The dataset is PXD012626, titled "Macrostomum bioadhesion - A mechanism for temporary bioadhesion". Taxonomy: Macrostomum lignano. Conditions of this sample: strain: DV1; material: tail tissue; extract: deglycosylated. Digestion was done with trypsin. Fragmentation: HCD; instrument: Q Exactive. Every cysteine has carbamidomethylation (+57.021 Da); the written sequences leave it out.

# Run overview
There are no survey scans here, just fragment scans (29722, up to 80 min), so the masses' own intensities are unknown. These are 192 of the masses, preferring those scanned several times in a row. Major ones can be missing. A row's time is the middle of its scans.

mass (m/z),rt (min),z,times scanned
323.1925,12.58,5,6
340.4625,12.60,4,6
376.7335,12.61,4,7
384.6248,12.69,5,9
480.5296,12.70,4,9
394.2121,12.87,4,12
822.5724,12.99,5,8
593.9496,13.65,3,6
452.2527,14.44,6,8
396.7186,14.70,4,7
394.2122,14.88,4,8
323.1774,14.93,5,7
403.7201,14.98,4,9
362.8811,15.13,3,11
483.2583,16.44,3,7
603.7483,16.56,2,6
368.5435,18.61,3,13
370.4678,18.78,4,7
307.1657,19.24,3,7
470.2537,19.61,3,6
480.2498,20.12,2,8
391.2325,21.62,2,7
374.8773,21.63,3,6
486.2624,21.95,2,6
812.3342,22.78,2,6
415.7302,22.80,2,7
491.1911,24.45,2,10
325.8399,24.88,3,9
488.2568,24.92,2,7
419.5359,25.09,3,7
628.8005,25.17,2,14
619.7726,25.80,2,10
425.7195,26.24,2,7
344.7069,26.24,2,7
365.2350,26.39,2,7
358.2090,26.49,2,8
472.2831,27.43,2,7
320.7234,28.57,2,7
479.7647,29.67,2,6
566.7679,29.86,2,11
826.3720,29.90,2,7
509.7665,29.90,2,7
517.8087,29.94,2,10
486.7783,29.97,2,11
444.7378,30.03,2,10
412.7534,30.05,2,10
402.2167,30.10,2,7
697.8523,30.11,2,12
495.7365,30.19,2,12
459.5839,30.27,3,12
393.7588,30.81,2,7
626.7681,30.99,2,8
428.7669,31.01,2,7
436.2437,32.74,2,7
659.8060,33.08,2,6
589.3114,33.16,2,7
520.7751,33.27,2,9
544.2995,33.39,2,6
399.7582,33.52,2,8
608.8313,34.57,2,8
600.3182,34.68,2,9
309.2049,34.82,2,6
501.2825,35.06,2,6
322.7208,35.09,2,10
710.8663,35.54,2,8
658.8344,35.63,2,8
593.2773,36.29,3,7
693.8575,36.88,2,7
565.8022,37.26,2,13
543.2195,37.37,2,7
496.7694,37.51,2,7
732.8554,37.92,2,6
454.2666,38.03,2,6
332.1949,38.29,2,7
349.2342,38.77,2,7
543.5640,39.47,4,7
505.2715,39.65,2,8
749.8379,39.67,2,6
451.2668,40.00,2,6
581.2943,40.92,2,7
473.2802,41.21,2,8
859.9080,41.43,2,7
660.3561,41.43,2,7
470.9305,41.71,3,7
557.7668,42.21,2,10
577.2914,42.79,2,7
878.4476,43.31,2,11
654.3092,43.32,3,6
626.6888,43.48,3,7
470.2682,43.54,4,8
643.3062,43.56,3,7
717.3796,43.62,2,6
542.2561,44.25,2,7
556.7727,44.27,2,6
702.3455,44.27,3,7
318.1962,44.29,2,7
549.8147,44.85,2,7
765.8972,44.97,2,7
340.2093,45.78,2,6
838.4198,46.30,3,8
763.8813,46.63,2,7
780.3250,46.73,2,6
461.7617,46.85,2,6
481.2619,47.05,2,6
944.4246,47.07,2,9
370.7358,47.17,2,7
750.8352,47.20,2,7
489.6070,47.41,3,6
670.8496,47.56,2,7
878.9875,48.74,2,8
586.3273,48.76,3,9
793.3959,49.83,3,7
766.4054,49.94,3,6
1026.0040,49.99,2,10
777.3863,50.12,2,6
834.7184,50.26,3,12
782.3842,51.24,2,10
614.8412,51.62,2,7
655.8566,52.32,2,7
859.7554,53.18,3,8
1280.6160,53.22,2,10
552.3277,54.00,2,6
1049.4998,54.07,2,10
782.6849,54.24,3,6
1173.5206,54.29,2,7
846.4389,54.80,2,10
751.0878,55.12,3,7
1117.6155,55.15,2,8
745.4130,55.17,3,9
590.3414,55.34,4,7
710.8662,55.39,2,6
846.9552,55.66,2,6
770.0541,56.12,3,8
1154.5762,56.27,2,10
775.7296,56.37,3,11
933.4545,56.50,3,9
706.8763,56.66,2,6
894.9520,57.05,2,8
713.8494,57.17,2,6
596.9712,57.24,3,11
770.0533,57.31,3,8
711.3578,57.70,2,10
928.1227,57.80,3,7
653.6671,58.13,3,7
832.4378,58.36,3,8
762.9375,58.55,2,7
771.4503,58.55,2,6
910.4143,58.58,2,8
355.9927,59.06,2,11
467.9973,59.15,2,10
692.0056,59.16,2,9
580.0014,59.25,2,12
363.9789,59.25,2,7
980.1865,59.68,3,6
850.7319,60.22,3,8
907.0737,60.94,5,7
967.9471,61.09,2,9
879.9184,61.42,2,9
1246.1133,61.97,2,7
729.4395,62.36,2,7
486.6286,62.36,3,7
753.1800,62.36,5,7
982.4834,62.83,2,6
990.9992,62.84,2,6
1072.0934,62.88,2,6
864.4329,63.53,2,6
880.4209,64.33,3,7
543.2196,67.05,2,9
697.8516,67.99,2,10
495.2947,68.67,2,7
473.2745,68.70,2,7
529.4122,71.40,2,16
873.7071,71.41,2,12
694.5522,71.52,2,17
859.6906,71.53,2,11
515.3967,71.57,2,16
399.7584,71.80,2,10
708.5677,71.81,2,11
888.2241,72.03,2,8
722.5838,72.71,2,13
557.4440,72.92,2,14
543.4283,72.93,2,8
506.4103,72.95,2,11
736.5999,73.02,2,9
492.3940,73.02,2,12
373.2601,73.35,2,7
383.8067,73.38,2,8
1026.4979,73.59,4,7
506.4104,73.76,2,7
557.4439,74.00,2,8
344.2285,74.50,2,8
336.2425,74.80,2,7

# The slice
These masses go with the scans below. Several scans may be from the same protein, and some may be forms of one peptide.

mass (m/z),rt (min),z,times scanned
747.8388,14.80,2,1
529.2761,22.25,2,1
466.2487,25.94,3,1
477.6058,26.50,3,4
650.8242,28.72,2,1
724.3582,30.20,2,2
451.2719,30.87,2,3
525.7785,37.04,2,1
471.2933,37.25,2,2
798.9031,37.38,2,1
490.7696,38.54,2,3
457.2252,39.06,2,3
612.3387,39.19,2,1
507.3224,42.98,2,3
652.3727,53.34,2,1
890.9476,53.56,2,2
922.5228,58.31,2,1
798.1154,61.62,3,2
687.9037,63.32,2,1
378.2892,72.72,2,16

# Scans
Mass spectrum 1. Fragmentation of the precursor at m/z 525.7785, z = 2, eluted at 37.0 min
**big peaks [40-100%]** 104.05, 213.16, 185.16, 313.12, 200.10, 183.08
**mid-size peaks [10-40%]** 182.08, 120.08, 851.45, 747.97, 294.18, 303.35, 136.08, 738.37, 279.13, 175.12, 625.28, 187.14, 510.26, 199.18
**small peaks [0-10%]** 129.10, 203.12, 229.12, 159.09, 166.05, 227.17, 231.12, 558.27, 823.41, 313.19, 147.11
Candidate: AQLLDSEFK 0.99
Protein: Voltage-dependent anion-selective channel (A0A1I8GDJ2)
Ions assigned: immonium F at 120.08, y1-H2O at 129.10, y1 at 147.11, b2-NH3 at 183.08, b2 at 200.10, y2 at 294.18, b3 at 313.19, y4 at 510.26, y5 at 625.28, y6 at 738.37, y7 at 851.45

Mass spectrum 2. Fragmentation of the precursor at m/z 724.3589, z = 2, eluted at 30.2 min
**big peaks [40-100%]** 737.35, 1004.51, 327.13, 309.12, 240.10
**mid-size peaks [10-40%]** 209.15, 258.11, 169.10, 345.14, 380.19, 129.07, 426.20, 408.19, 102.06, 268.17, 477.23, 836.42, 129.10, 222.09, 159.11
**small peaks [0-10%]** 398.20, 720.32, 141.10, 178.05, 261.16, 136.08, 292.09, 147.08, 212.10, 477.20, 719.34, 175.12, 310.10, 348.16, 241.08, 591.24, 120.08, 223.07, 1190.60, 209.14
Candidate: EQSVPAVPYSENK 0.99
Protein: 40S ribosomal protein S3 (BOX15_Mlig030908g4, A0A267H1J2)
Ions assigned: a1 at 102.06, y1-H2O at 129.10, immonium Y at 136.08, internal PA-CO at 141.10, internal PA at 169.10, b2-H2O at 240.10, b2-NH3 at 241.08, b2 at 258.11, y2 at 261.16, internal VPA at 268.17, b3-H2O at 327.13, b3 at 345.14, internal PYS at 348.16, b4-H2O at 426.20, internal PYSE at 477.20, y4 at 477.23, internal PYSEN at 591.24, y6-H2O at 719.34, y6-NH3 at 720.32, y6 at 737.35, y7 at 836.42, y9 at 1004.51, y11 at 1190.60

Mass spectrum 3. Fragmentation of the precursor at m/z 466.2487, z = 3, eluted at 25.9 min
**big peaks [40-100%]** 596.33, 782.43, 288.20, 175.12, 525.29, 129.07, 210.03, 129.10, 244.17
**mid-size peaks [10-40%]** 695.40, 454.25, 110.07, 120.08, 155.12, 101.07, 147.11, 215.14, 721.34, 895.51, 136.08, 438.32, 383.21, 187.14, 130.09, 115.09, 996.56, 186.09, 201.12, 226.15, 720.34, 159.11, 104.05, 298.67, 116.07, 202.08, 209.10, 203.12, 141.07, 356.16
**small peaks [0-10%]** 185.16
Candidate: AGGGSATLSVAAAAHR 0.99
Protein: Uncharacterized protein (BOX15_Mlig001184g1, A0A267FI67)
Ions assigned: a2 at 101.07, immonium H at 110.07, b2 at 129.07, y1 at 175.12, b3 at 186.09, internal TL-CO at 187.14, internal LS at 201.12, internal GGS at 202.08, internal AH at 209.10, internal TL at 215.14, y6 2+ at 298.67, y3 at 383.21, y4 at 454.25, y5 at 525.29, y6 at 596.33, y7 at 695.40, y8 at 782.43, y9 at 895.51, y10 at 996.56

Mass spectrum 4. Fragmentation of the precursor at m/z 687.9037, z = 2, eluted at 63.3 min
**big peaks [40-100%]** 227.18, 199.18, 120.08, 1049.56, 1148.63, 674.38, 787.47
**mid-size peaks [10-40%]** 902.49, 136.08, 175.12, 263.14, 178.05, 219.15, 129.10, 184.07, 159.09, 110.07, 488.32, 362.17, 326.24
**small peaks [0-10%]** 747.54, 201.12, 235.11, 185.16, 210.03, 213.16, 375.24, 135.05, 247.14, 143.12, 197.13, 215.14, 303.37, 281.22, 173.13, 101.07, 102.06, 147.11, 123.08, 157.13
Candidate: LLVFDLGELSIR 0.99
Protein: UBA domain-containing protein (BOX15_Mlig010693g5, A0A267FV54)
Ions assigned: immonium E at 102.06, immonium F at 120.08, internal LS-CO at 173.13, y1 at 175.12, internal LV-CO at 185.16, a2 at 199.18, internal LS at 201.12, internal LV at 213.16, internal VF-CO at 219.15, b2 at 227.18, internal VF at 247.14, b3 at 326.24, internal VFD at 362.17, y3 at 375.24, y4 at 488.32, y6 at 674.38, y7 at 787.47, y8 at 902.49, y9 at 1049.56, y10 at 1148.63

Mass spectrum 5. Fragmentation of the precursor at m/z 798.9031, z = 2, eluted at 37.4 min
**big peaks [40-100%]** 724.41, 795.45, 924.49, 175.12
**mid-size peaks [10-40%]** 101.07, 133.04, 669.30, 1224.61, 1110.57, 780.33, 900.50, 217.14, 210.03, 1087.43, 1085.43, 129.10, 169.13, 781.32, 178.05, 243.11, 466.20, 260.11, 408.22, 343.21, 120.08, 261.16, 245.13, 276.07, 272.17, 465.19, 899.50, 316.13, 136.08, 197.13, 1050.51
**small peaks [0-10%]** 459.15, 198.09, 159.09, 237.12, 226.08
Candidate: IMQNWEAPAGGVAPR 0.99
Protein: a variant or close relative of 40S ribosomal protein S3 (BOX15_Mlig030908g4, A0A267H1J2)
Ions assigned: immonium Q at 101.07, immonium W at 159.09, y1 at 175.12, a2 at 217.14, internal QN at 243.11, b2 at 245.13, internal MQ at 260.11, y2 at 272.17, internal WE at 316.13, y3 at 343.21, y8 at 724.41, y9 at 795.45, y10 at 924.49, y11 at 1110.57, y12 at 1224.61

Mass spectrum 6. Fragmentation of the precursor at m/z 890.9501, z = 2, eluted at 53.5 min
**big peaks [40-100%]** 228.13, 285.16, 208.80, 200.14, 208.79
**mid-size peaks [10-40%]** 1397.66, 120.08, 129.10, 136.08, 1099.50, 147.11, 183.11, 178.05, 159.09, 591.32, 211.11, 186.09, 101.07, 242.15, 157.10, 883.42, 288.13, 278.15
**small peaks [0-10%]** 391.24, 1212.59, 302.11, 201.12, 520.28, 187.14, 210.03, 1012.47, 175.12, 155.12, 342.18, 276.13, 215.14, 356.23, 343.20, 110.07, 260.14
Candidate: NLGVGQLSEYEAELMK 0.90
Protein: Uncharacterized protein (BOX15_Mlig001184g1, A0A267FI67)
Ions assigned: immonium Q at 101.07, y1-H2O at 129.10, immonium Y at 136.08, y1 at 147.11, internal GV at 157.10, internal LS-H2O at 183.11, internal GQ at 186.09, a2 at 200.14, internal LS at 201.12, b2-NH3 at 211.11, b2 at 228.13, internal QL at 242.15, y2-H2O at 260.14, y2 at 278.15, b3 at 285.16, internal GVGQ at 342.18, y3 at 391.24, y4 at 520.28, y5 at 591.32, y7 at 883.42, y8 at 1012.47, y9 at 1099.50, y10 at 1212.59, y12 at 1397.66

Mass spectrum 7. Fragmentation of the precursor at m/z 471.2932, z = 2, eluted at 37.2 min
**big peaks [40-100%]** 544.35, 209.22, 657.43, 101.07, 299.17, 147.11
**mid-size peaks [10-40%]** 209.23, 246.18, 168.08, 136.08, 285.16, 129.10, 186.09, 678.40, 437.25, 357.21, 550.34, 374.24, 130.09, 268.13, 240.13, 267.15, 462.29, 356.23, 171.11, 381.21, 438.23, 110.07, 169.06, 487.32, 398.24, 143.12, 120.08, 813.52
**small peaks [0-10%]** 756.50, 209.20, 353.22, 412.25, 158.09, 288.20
Candidate: QGVLGIQVK 0.99
Protein: 40S ribosomal protein S3 (BOX15_Mlig030908g4, A0A267H1J2)
Ions assigned: a1 at 101.07, y1-H2O at 129.10, y1-NH3 at 130.09, internal LG-CO at 143.12, y1 at 147.11, a2 at 158.09, b2-H2O at 168.08, b2-NH3 at 169.06, internal LG at 171.11, b2 at 186.09, y2 at 246.18, b3-H2O at 267.15, b3-NH3 at 268.13, b3 at 285.16, internal GIQ at 299.17, y3-H2O at 356.23, y3-NH3 at 357.21, y3 at 374.24, b4-NH3 at 381.21, b4 at 398.24, internal LGIQ at 412.25, b5-H2O at 437.25, b5-NH3 at 438.23, precursor-H2O 2+ at 462.29, y4 at 487.32, y5 at 544.35, b6-H2O at 550.34, y6 at 657.43, b7-H2O at 678.40, y7 at 756.50, y8 at 813.52

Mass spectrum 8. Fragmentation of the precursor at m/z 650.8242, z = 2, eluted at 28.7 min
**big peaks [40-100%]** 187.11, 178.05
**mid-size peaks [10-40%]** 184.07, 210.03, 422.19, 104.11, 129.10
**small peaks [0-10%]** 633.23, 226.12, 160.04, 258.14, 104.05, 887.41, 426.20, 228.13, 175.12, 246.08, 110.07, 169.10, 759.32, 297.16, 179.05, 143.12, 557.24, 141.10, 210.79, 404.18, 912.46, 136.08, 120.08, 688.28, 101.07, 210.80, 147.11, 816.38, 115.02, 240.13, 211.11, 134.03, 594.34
Candidate: VQKPQAEMMAPA 0.80
Protein: 40S ribosomal protein S3 (BOX15_Mlig030908g4, A0A267H1J2), if the peptide is right
Ions assigned: immonium Q at 101.07, immonium M at 104.05, y2-H2O at 169.10, y2 at 187.11, b2-NH3 at 211.11, b2 at 228.13, y3-H2O at 240.13, y3 at 258.14, internal PQA at 297.16, internal PQAE at 426.20, internal PQAEM at 557.24, internal PQAEMM at 688.28, b8 at 912.46

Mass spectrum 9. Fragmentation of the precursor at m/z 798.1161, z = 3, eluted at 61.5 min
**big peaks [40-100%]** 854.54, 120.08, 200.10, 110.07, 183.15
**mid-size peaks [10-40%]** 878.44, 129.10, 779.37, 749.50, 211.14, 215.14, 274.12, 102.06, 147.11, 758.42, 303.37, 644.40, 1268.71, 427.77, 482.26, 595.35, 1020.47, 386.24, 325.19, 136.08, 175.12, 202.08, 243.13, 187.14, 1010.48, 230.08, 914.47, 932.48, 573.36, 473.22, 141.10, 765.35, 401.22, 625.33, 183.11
Candidate: AQLCILTNPINSNVPLAAEILK 0.90
Protein: Uncharacterized protein (BOX15_Mlig001184g1, A0A267FI67)
Ions assigned: immonium E at 102.06, y1-H2O at 129.10, y1 at 147.11, y3 2+ at 187.14, b2 at 200.10, internal NPI at 325.19, y8 2+ at 427.77, b4 at 473.22, internal PLAAE at 482.26, y5 at 573.36, internal PLAAEI at 595.35, internal PINSNV at 625.33, y6 at 644.40, y8 at 854.54, b8 at 914.47, y12 at 1268.71

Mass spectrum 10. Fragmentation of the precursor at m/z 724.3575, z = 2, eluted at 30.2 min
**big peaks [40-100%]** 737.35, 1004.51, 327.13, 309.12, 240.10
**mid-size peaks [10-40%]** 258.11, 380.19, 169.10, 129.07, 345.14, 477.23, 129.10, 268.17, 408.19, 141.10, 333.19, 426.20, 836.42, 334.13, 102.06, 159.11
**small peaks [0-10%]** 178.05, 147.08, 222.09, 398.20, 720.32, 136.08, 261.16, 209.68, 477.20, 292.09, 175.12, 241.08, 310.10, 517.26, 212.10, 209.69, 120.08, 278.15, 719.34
Same precursor as scan 2 and at about the same time. The peaks in common include that scan's b2, b3, y2, y4, y6, y7 and y9.
Candidate: EQSVPAVPYSENK 0.99
Protein: 40S ribosomal protein S3 (BOX15_Mlig030908g4, A0A267H1J2)
Ions assigned: a1 at 102.06, y1-H2O at 129.10, immonium Y at 136.08, internal PA-CO at 141.10, internal PA at 169.10, b2-H2O at 240.10, b2-NH3 at 241.08, b2 at 258.11, y2 at 261.16, internal VPA at 268.17, b3-H2O at 327.13, b3 at 345.14, b4-H2O at 426.20, internal PYSE at 477.20, y4 at 477.23, y6-H2O at 719.34, y6-NH3 at 720.32, y6 at 737.35, y7 at 836.42, y9 at 1004.51

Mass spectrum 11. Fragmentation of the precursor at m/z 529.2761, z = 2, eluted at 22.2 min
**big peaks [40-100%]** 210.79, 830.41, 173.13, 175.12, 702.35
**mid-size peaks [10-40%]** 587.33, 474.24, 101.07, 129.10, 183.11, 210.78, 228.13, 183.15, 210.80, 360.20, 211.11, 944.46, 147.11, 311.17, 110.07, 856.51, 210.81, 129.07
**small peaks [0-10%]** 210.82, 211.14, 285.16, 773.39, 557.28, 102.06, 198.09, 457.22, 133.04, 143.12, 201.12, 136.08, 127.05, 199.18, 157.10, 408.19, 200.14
Candidate: LNGADLNGQR 0.99
Protein: RRM domain-containing protein (A0A1I8JQ51)
Ions assigned: immonium Q at 101.07, internal GA at 129.07, y1 at 175.12, a2 at 200.14, b2-NH3 at 211.11, b2 at 228.13, b3 at 285.16, y3 at 360.20, y4-NH3 at 457.22, y4 at 474.24, y5 at 587.33, y6 at 702.35, y7 at 773.39, y8 at 830.41, y9 at 944.46

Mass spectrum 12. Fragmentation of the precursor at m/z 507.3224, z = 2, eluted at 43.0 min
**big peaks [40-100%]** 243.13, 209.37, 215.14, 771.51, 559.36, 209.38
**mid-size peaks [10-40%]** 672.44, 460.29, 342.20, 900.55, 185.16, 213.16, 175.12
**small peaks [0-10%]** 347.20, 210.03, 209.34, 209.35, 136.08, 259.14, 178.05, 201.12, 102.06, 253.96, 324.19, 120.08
Candidate: IEVIVLATR 0.99
Protein: 40S ribosomal protein S3 (BOX15_Mlig030908g4, A0A267H1J2)
Ions assigned: immonium E at 102.06, y1 at 175.12, internal VI-CO at 185.16, internal VI at 213.16, a2 at 215.14, b2 at 243.13, y2-NH3 at 259.14, b3-H2O at 324.19, b3 at 342.20, y3 at 347.20, y4 at 460.29, y5 at 559.36, y6 at 672.44, y7 at 771.51, y8 at 900.55

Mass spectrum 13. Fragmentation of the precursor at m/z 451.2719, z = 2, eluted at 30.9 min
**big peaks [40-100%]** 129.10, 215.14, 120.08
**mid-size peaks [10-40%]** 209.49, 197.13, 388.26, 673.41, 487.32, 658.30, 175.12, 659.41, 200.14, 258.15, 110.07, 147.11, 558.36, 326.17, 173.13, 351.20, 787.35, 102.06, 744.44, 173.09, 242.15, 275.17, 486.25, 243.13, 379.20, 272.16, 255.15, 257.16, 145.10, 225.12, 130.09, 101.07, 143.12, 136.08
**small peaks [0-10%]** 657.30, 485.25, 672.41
Candidate: ELTAVLQK 0.99
Protein: 40S ribosomal protein S3 (BOX15_Mlig030908g4, A0A267H1J2)
Ions assigned: immonium Q at 101.07, a1 at 102.06, y1-H2O at 129.10, y1-NH3 at 130.09, y1 at 147.11, a2 at 215.14, b2-H2O at 225.12, b2 at 243.13, y2-H2O at 257.16, y2-NH3 at 258.15, internal TAV at 272.16, y2 at 275.17, b3-H2O at 326.17, y3 at 388.26, y4 at 487.32, y5 at 558.36, y6 at 659.41

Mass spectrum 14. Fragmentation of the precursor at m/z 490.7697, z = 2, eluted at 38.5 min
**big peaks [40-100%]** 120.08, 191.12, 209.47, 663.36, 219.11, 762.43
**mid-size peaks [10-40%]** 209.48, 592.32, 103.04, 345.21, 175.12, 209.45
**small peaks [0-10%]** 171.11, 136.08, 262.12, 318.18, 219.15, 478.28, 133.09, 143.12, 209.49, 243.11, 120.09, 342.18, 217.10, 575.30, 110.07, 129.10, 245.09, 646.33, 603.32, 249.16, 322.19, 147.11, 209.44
Candidate: AFVANGVFR 0.99
Protein: 40S ribosomal protein S3 (BOX15_Mlig030908g4, A0A267H1J2)
Ions assigned: immonium F at 120.08, internal VA-CO at 143.12, internal VA at 171.11, y1 at 175.12, a2 at 191.12, b2 at 219.11, internal ANG at 243.11, b3 at 318.18, y2 at 322.19, internal VANG at 342.18, y4 at 478.28, y5-NH3 at 575.30, y5 at 592.32, y6-NH3 at 646.33, y6 at 663.36, y7 at 762.43

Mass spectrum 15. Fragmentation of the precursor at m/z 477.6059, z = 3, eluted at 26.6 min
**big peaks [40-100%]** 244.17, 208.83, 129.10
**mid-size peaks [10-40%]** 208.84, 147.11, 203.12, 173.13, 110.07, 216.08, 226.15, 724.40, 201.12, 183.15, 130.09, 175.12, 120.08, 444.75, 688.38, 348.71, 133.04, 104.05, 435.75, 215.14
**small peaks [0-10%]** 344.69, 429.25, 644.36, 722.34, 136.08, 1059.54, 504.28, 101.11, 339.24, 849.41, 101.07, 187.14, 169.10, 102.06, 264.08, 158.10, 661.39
Candidate: KPLPDHVTIADPK 0.99
Protein: 40S ribosomal protein S3 (BOX15_Mlig030908g4, A0A267H1J2)
Ions assigned: a1 at 101.11, immonium H at 110.07, y1-H2O at 129.10, y1-NH3 at 130.09, y1 at 147.11, b2 at 226.15, y2 at 244.17, b3 at 339.24, b6 2+ at 344.69, b8-H2O 2+ at 435.75, b8 2+ at 444.75, y6 at 644.36, b6 at 688.38

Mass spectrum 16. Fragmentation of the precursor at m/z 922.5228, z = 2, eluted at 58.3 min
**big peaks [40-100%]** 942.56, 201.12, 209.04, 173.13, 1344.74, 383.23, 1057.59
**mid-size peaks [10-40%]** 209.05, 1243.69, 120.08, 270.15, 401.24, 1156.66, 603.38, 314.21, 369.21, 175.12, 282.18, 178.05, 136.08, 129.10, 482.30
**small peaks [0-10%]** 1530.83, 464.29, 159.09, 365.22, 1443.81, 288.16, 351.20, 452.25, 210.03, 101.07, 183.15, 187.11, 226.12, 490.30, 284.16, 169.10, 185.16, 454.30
Candidate: TVLSVTSVDPLELTLTR 0.99
Protein: UBA domain-containing protein (BOX15_Mlig010693g5, A0A267FV54)
Ions assigned: internal SV-H2O at 169.10, a2 at 173.13, y1 at 175.12, internal SV at 187.11, b2 at 201.12, internal SVT-H2O at 270.15, internal SVT at 288.16, b3 at 314.21, b4-H2O at 383.23, b4 at 401.24, b5-H2O at 482.30, y4 at 490.30, y5 at 603.38, y8 at 942.56, y9 at 1057.59, y10 at 1156.66, y11 at 1243.69, y12 at 1344.74, y13 at 1443.81, y14 at 1530.83

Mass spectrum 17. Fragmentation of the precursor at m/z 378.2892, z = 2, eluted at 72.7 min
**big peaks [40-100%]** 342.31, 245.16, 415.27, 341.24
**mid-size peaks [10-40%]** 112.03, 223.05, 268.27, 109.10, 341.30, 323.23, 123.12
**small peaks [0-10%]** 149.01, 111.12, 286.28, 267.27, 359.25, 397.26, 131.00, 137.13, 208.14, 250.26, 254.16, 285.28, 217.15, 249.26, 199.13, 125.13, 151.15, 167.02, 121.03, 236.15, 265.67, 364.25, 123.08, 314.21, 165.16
Candidate: no reliable match

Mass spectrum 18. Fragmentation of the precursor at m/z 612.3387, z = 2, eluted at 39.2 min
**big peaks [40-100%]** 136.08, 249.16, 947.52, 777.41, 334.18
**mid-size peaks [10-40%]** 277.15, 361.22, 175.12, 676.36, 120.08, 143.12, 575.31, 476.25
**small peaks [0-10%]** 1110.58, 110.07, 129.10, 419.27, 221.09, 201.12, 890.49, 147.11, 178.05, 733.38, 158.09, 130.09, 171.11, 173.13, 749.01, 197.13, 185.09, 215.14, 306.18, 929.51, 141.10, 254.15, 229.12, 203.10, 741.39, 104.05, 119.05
Candidate: LYGITTVDSVR 0.99
Protein: Uncharacterized protein (BOX15_Mlig001184g1, A0A267FI67)
Ions assigned: immonium Y at 136.08, internal GI-CO at 143.12, y1-NH3 at 158.09, internal GI at 171.11, internal TV-CO at 173.13, y1 at 175.12, internal TT-H2O at 185.09, internal IT-H2O at 197.13, internal TV at 201.12, internal TT at 203.10, internal IT at 215.14, internal YG at 221.09, a2 at 249.16, b2 at 277.15, a3 at 306.18, b3 at 334.18, y3 at 361.22, y4 at 476.25, y5 at 575.31, y6 at 676.36, y7 at 777.41, y8 at 890.49, y9-H2O at 929.51, y9 at 947.52, y10 at 1110.58

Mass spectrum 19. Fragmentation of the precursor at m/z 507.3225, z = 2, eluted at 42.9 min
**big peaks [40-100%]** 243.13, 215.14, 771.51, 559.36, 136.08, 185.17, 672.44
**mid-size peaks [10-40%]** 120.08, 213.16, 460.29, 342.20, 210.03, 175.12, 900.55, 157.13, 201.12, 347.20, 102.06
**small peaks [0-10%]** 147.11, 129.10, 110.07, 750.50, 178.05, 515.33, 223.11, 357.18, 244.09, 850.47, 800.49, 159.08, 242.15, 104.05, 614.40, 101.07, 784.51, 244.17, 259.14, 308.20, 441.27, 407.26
The same precursor as scan 12 and at about the same time. The peaks in common include that scan's b3, y1, y3, y4, y5, y6, y7 and y8.
Candidate: IEVIVLATR 0.99
Protein: 40S ribosomal protein S3 (BOX15_Mlig030908g4, A0A267H1J2)
Ions assigned: immonium E at 102.06, y1 at 175.12, internal VI-CO at 185.17, internal VI at 213.16, a2 at 215.14, b2 at 243.13, y2-NH3 at 259.14, b3 at 342.20, y3 at 347.20, internal EVIV at 441.27, y4 at 460.29, y5 at 559.36, y6 at 672.44, y7 at 771.51, y8 at 900.55

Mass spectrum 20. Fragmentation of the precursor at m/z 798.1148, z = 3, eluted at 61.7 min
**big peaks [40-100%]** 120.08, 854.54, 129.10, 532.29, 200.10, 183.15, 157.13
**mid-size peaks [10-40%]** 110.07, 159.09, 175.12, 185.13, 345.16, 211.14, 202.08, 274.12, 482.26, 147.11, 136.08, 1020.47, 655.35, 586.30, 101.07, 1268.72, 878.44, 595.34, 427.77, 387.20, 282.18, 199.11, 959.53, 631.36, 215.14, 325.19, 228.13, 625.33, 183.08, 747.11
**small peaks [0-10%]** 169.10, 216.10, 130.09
The same precursor as scan 9 and at about the same time. The peaks in common include scan 9's b2, y1, y8, y8 2+ and y12.
Candidate: AQLCILTNPINSNVPLAAEILK 0.60
Protein: Uncharacterized protein (BOX15_Mlig001184g1, A0A267FI67), if the peptide is right
Ions assigned: immonium Q at 101.07, y1-H2O at 129.10, y1-NH3 at 130.09, y1 at 147.11, b2-NH3 at 183.08, b2 at 200.10, internal PLA at 282.18, internal NPI at 325.19, internal LCI at 387.20, y8 2+ at 427.77, internal PLAAE at 482.26, b5 at 586.30, internal PLAAEI at 595.34, internal PINSNV at 625.33, y8 at 854.54, y12 at 1268.72

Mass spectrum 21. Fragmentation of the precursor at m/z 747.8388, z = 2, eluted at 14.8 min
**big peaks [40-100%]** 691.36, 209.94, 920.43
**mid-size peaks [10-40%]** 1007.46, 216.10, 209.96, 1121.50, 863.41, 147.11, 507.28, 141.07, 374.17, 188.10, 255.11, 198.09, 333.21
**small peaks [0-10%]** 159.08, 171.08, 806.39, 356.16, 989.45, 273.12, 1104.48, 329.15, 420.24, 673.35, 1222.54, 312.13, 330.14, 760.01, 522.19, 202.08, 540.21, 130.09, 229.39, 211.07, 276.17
Candidate: GTNTNSGGDPSSSSVK 0.99
Protein: UBA domain-containing protein (BOX15_Mlig010693g5, A0A267FV54)
Ions assigned: y1-NH3 at 130.09, b2-H2O at 141.07, y1 at 147.11, b2 at 159.08, internal TN-CO at 188.10, internal TN-H2O at 198.09, internal NS at 202.08, internal TN at 216.10, b3-H2O at 255.11, b3 at 273.12, internal NTN-H2O at 312.13, internal NTN at 330.14, y3 at 333.21, b4-H2O at 356.16, b4 at 374.17, y4 at 420.24, y5 at 507.28, y7-H2O at 673.35, y7 at 691.36, y8 at 806.39, y9 at 863.41, y10 at 920.43, y11-H2O at 989.45, y11 at 1007.46, y12-NH3 at 1104.48, y12 at 1121.50

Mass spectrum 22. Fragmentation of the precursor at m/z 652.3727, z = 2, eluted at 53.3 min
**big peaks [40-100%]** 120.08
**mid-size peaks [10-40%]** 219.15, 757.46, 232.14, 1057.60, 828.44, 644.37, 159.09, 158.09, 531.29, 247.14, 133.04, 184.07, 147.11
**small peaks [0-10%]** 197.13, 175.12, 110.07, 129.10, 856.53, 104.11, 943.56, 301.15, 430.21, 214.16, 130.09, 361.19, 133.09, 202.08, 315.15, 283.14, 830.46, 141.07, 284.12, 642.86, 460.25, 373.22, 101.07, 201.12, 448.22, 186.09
Candidate: FVNSVLLALDGR 0.99
Protein: Uncharacterized protein (BOX15_Mlig001184g1, A0A267FI67)
Ions assigned: immonium F at 120.08, y1-NH3 at 158.09, y1 at 175.12, internal NS-H2O at 184.07, internal NS at 202.08, a2 at 219.15, y2 at 232.14, b2 at 247.14, internal VNS-H2O at 283.14, internal VNS at 301.15, b3 at 361.19, b4-H2O at 430.21, b4 at 448.22, y4 at 460.25, y5 at 531.29, y6 at 644.37, y7 at 757.46, y8 at 856.53, y9 at 943.56, y10 at 1057.60

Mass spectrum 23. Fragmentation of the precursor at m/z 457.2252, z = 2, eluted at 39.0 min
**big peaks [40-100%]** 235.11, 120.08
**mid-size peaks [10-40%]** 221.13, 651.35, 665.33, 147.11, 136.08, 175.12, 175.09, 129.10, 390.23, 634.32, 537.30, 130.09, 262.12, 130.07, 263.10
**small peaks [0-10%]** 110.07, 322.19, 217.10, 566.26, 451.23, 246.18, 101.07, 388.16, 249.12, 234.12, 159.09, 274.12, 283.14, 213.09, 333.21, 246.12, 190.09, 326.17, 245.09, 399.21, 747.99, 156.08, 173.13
Candidate: DFNFGSVK 0.95
Protein: Voltage-dependent anion-selective channel (A0A1I8GDJ2)
Ions assigned: immonium F at 120.08, y1-H2O at 129.10, y1-NH3 at 130.09, y1 at 147.11, internal FN-CO at 234.12, a2 at 235.11, b2-H2O at 245.09, y2 at 246.18, internal FN at 262.12, b2 at 263.10, y3 at 333.21, y4 at 390.23, y5 at 537.30, y6-NH3 at 634.32, y6 at 651.35

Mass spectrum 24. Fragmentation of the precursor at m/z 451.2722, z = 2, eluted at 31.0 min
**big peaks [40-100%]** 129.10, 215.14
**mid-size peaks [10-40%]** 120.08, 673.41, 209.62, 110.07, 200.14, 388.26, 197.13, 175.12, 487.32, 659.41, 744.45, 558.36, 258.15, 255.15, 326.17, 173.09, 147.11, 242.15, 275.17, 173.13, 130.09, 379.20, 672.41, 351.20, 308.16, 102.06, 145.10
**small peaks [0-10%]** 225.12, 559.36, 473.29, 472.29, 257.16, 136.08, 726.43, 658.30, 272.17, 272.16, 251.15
Same precursor as scan 13 and at about the same time. Recurring here: scan 13's y1, y2, y3, y4, y5 and y6.
Candidate: ELTAVLQK 0.99
Protein: 40S ribosomal protein S3 (BOX15_Mlig030908g4, A0A267H1J2)
Ions assigned: a1 at 102.06, y1-H2O at 129.10, y1-NH3 at 130.09, y1 at 147.11, a2 at 215.14, b2-H2O at 225.12, y2-H2O at 257.16, y2-NH3 at 258.15, internal TAV at 272.16, y2 at 275.17, b3-H2O at 326.17, y3 at 388.26, y4 at 487.32, y5 at 558.36, y6 at 659.41

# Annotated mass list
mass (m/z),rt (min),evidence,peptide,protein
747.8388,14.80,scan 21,GTNTNSGGDPSSSSVK,UBA domain-containing protein (A0A267FV54)
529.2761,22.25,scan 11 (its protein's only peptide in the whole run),LNGADLNGQR,RRM domain-containing protein (A0A1I8JQ51) (rests on one peptide)
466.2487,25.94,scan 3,AGGGSATLSVAAAAHR,Uncharacterized protein (A0A267FI67)
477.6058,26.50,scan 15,KPLPDHVTIADPK,40S ribosomal protein S3 (A0A267H1J2)
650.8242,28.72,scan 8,VQKPQAEMMAPA (uncertain),"40S ribosomal protein S3 (A0A267H1J2), if the peptide is right"
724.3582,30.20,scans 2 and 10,EQSVPAVPYSENK,40S ribosomal protein S3 (A0A267H1J2)
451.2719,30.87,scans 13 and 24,ELTAVLQK,40S ribosomal protein S3 (A0A267H1J2)
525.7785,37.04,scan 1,AQLLDSEFK,Voltage-dependent anion-selective channel (A0A1I8GDJ2)
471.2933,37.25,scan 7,QGVLGIQVK,40S ribosomal protein S3 (A0A267H1J2)
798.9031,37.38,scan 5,IMQNWEAPAGGVAPR,a variant or close relative of 40S ribosomal protein S3 (A0A267H1J2)
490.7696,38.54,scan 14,AFVANGVFR,40S ribosomal protein S3 (A0A267H1J2)
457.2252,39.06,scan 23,DFNFGSVK,Voltage-dependent anion-selective channel (A0A1I8GDJ2)
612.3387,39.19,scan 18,LYGITTVDSVR,Uncharacterized protein (A0A267FI67)
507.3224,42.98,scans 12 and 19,IEVIVLATR,40S ribosomal protein S3 (A0A267H1J2)
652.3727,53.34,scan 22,FVNSVLLALDGR,Uncharacterized protein (A0A267FI67)
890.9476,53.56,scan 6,NLGVGQLSEYEAELMK,Uncharacterized protein (A0A267FI67)
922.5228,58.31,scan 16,TVLSVTSVDPLELTLTR,UBA domain-containing protein (A0A267FV54)
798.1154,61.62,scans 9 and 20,AQLCILTNPINSNVPLAAEILK,Uncharacterized protein (A0A267FI67)
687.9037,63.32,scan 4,LLVFDLGELSIR,UBA domain-containing protein (A0A267FV54)
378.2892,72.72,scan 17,not assigned,-

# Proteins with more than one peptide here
- Scans 1 and 23: 2 peptides of Voltage-dependent anion-selective channel (A0A1I8GDJ2). These scans cover residues 20-27 and 34-42 of its 283 residues.
- Scans 2, 5, 7, 10, 12, 13, 14, 15, 19 and 24: 7 peptides of 40S ribosomal protein S3 (BOX15_Mlig030908g4, A0A267H1J2) or of its close relatives. Scan 8 may belong here too.
- Scans 3, 6, 9, 18 and 22: 5 peptides of Uncharacterized protein (BOX15_Mlig001184g1, A0A267FI67). These scans cover residues 141-162, 172-182, 248-275 and 309-324 of its 347 residues. Scan 20 may belong here too.
- Scans 4, 16 and 21: 3 peptides of UBA domain-containing protein (BOX15_Mlig010693g5, A0A267FV54). These scans cover residues 744-755, 2114-2130 and 2185-2200 of its 3541 residues.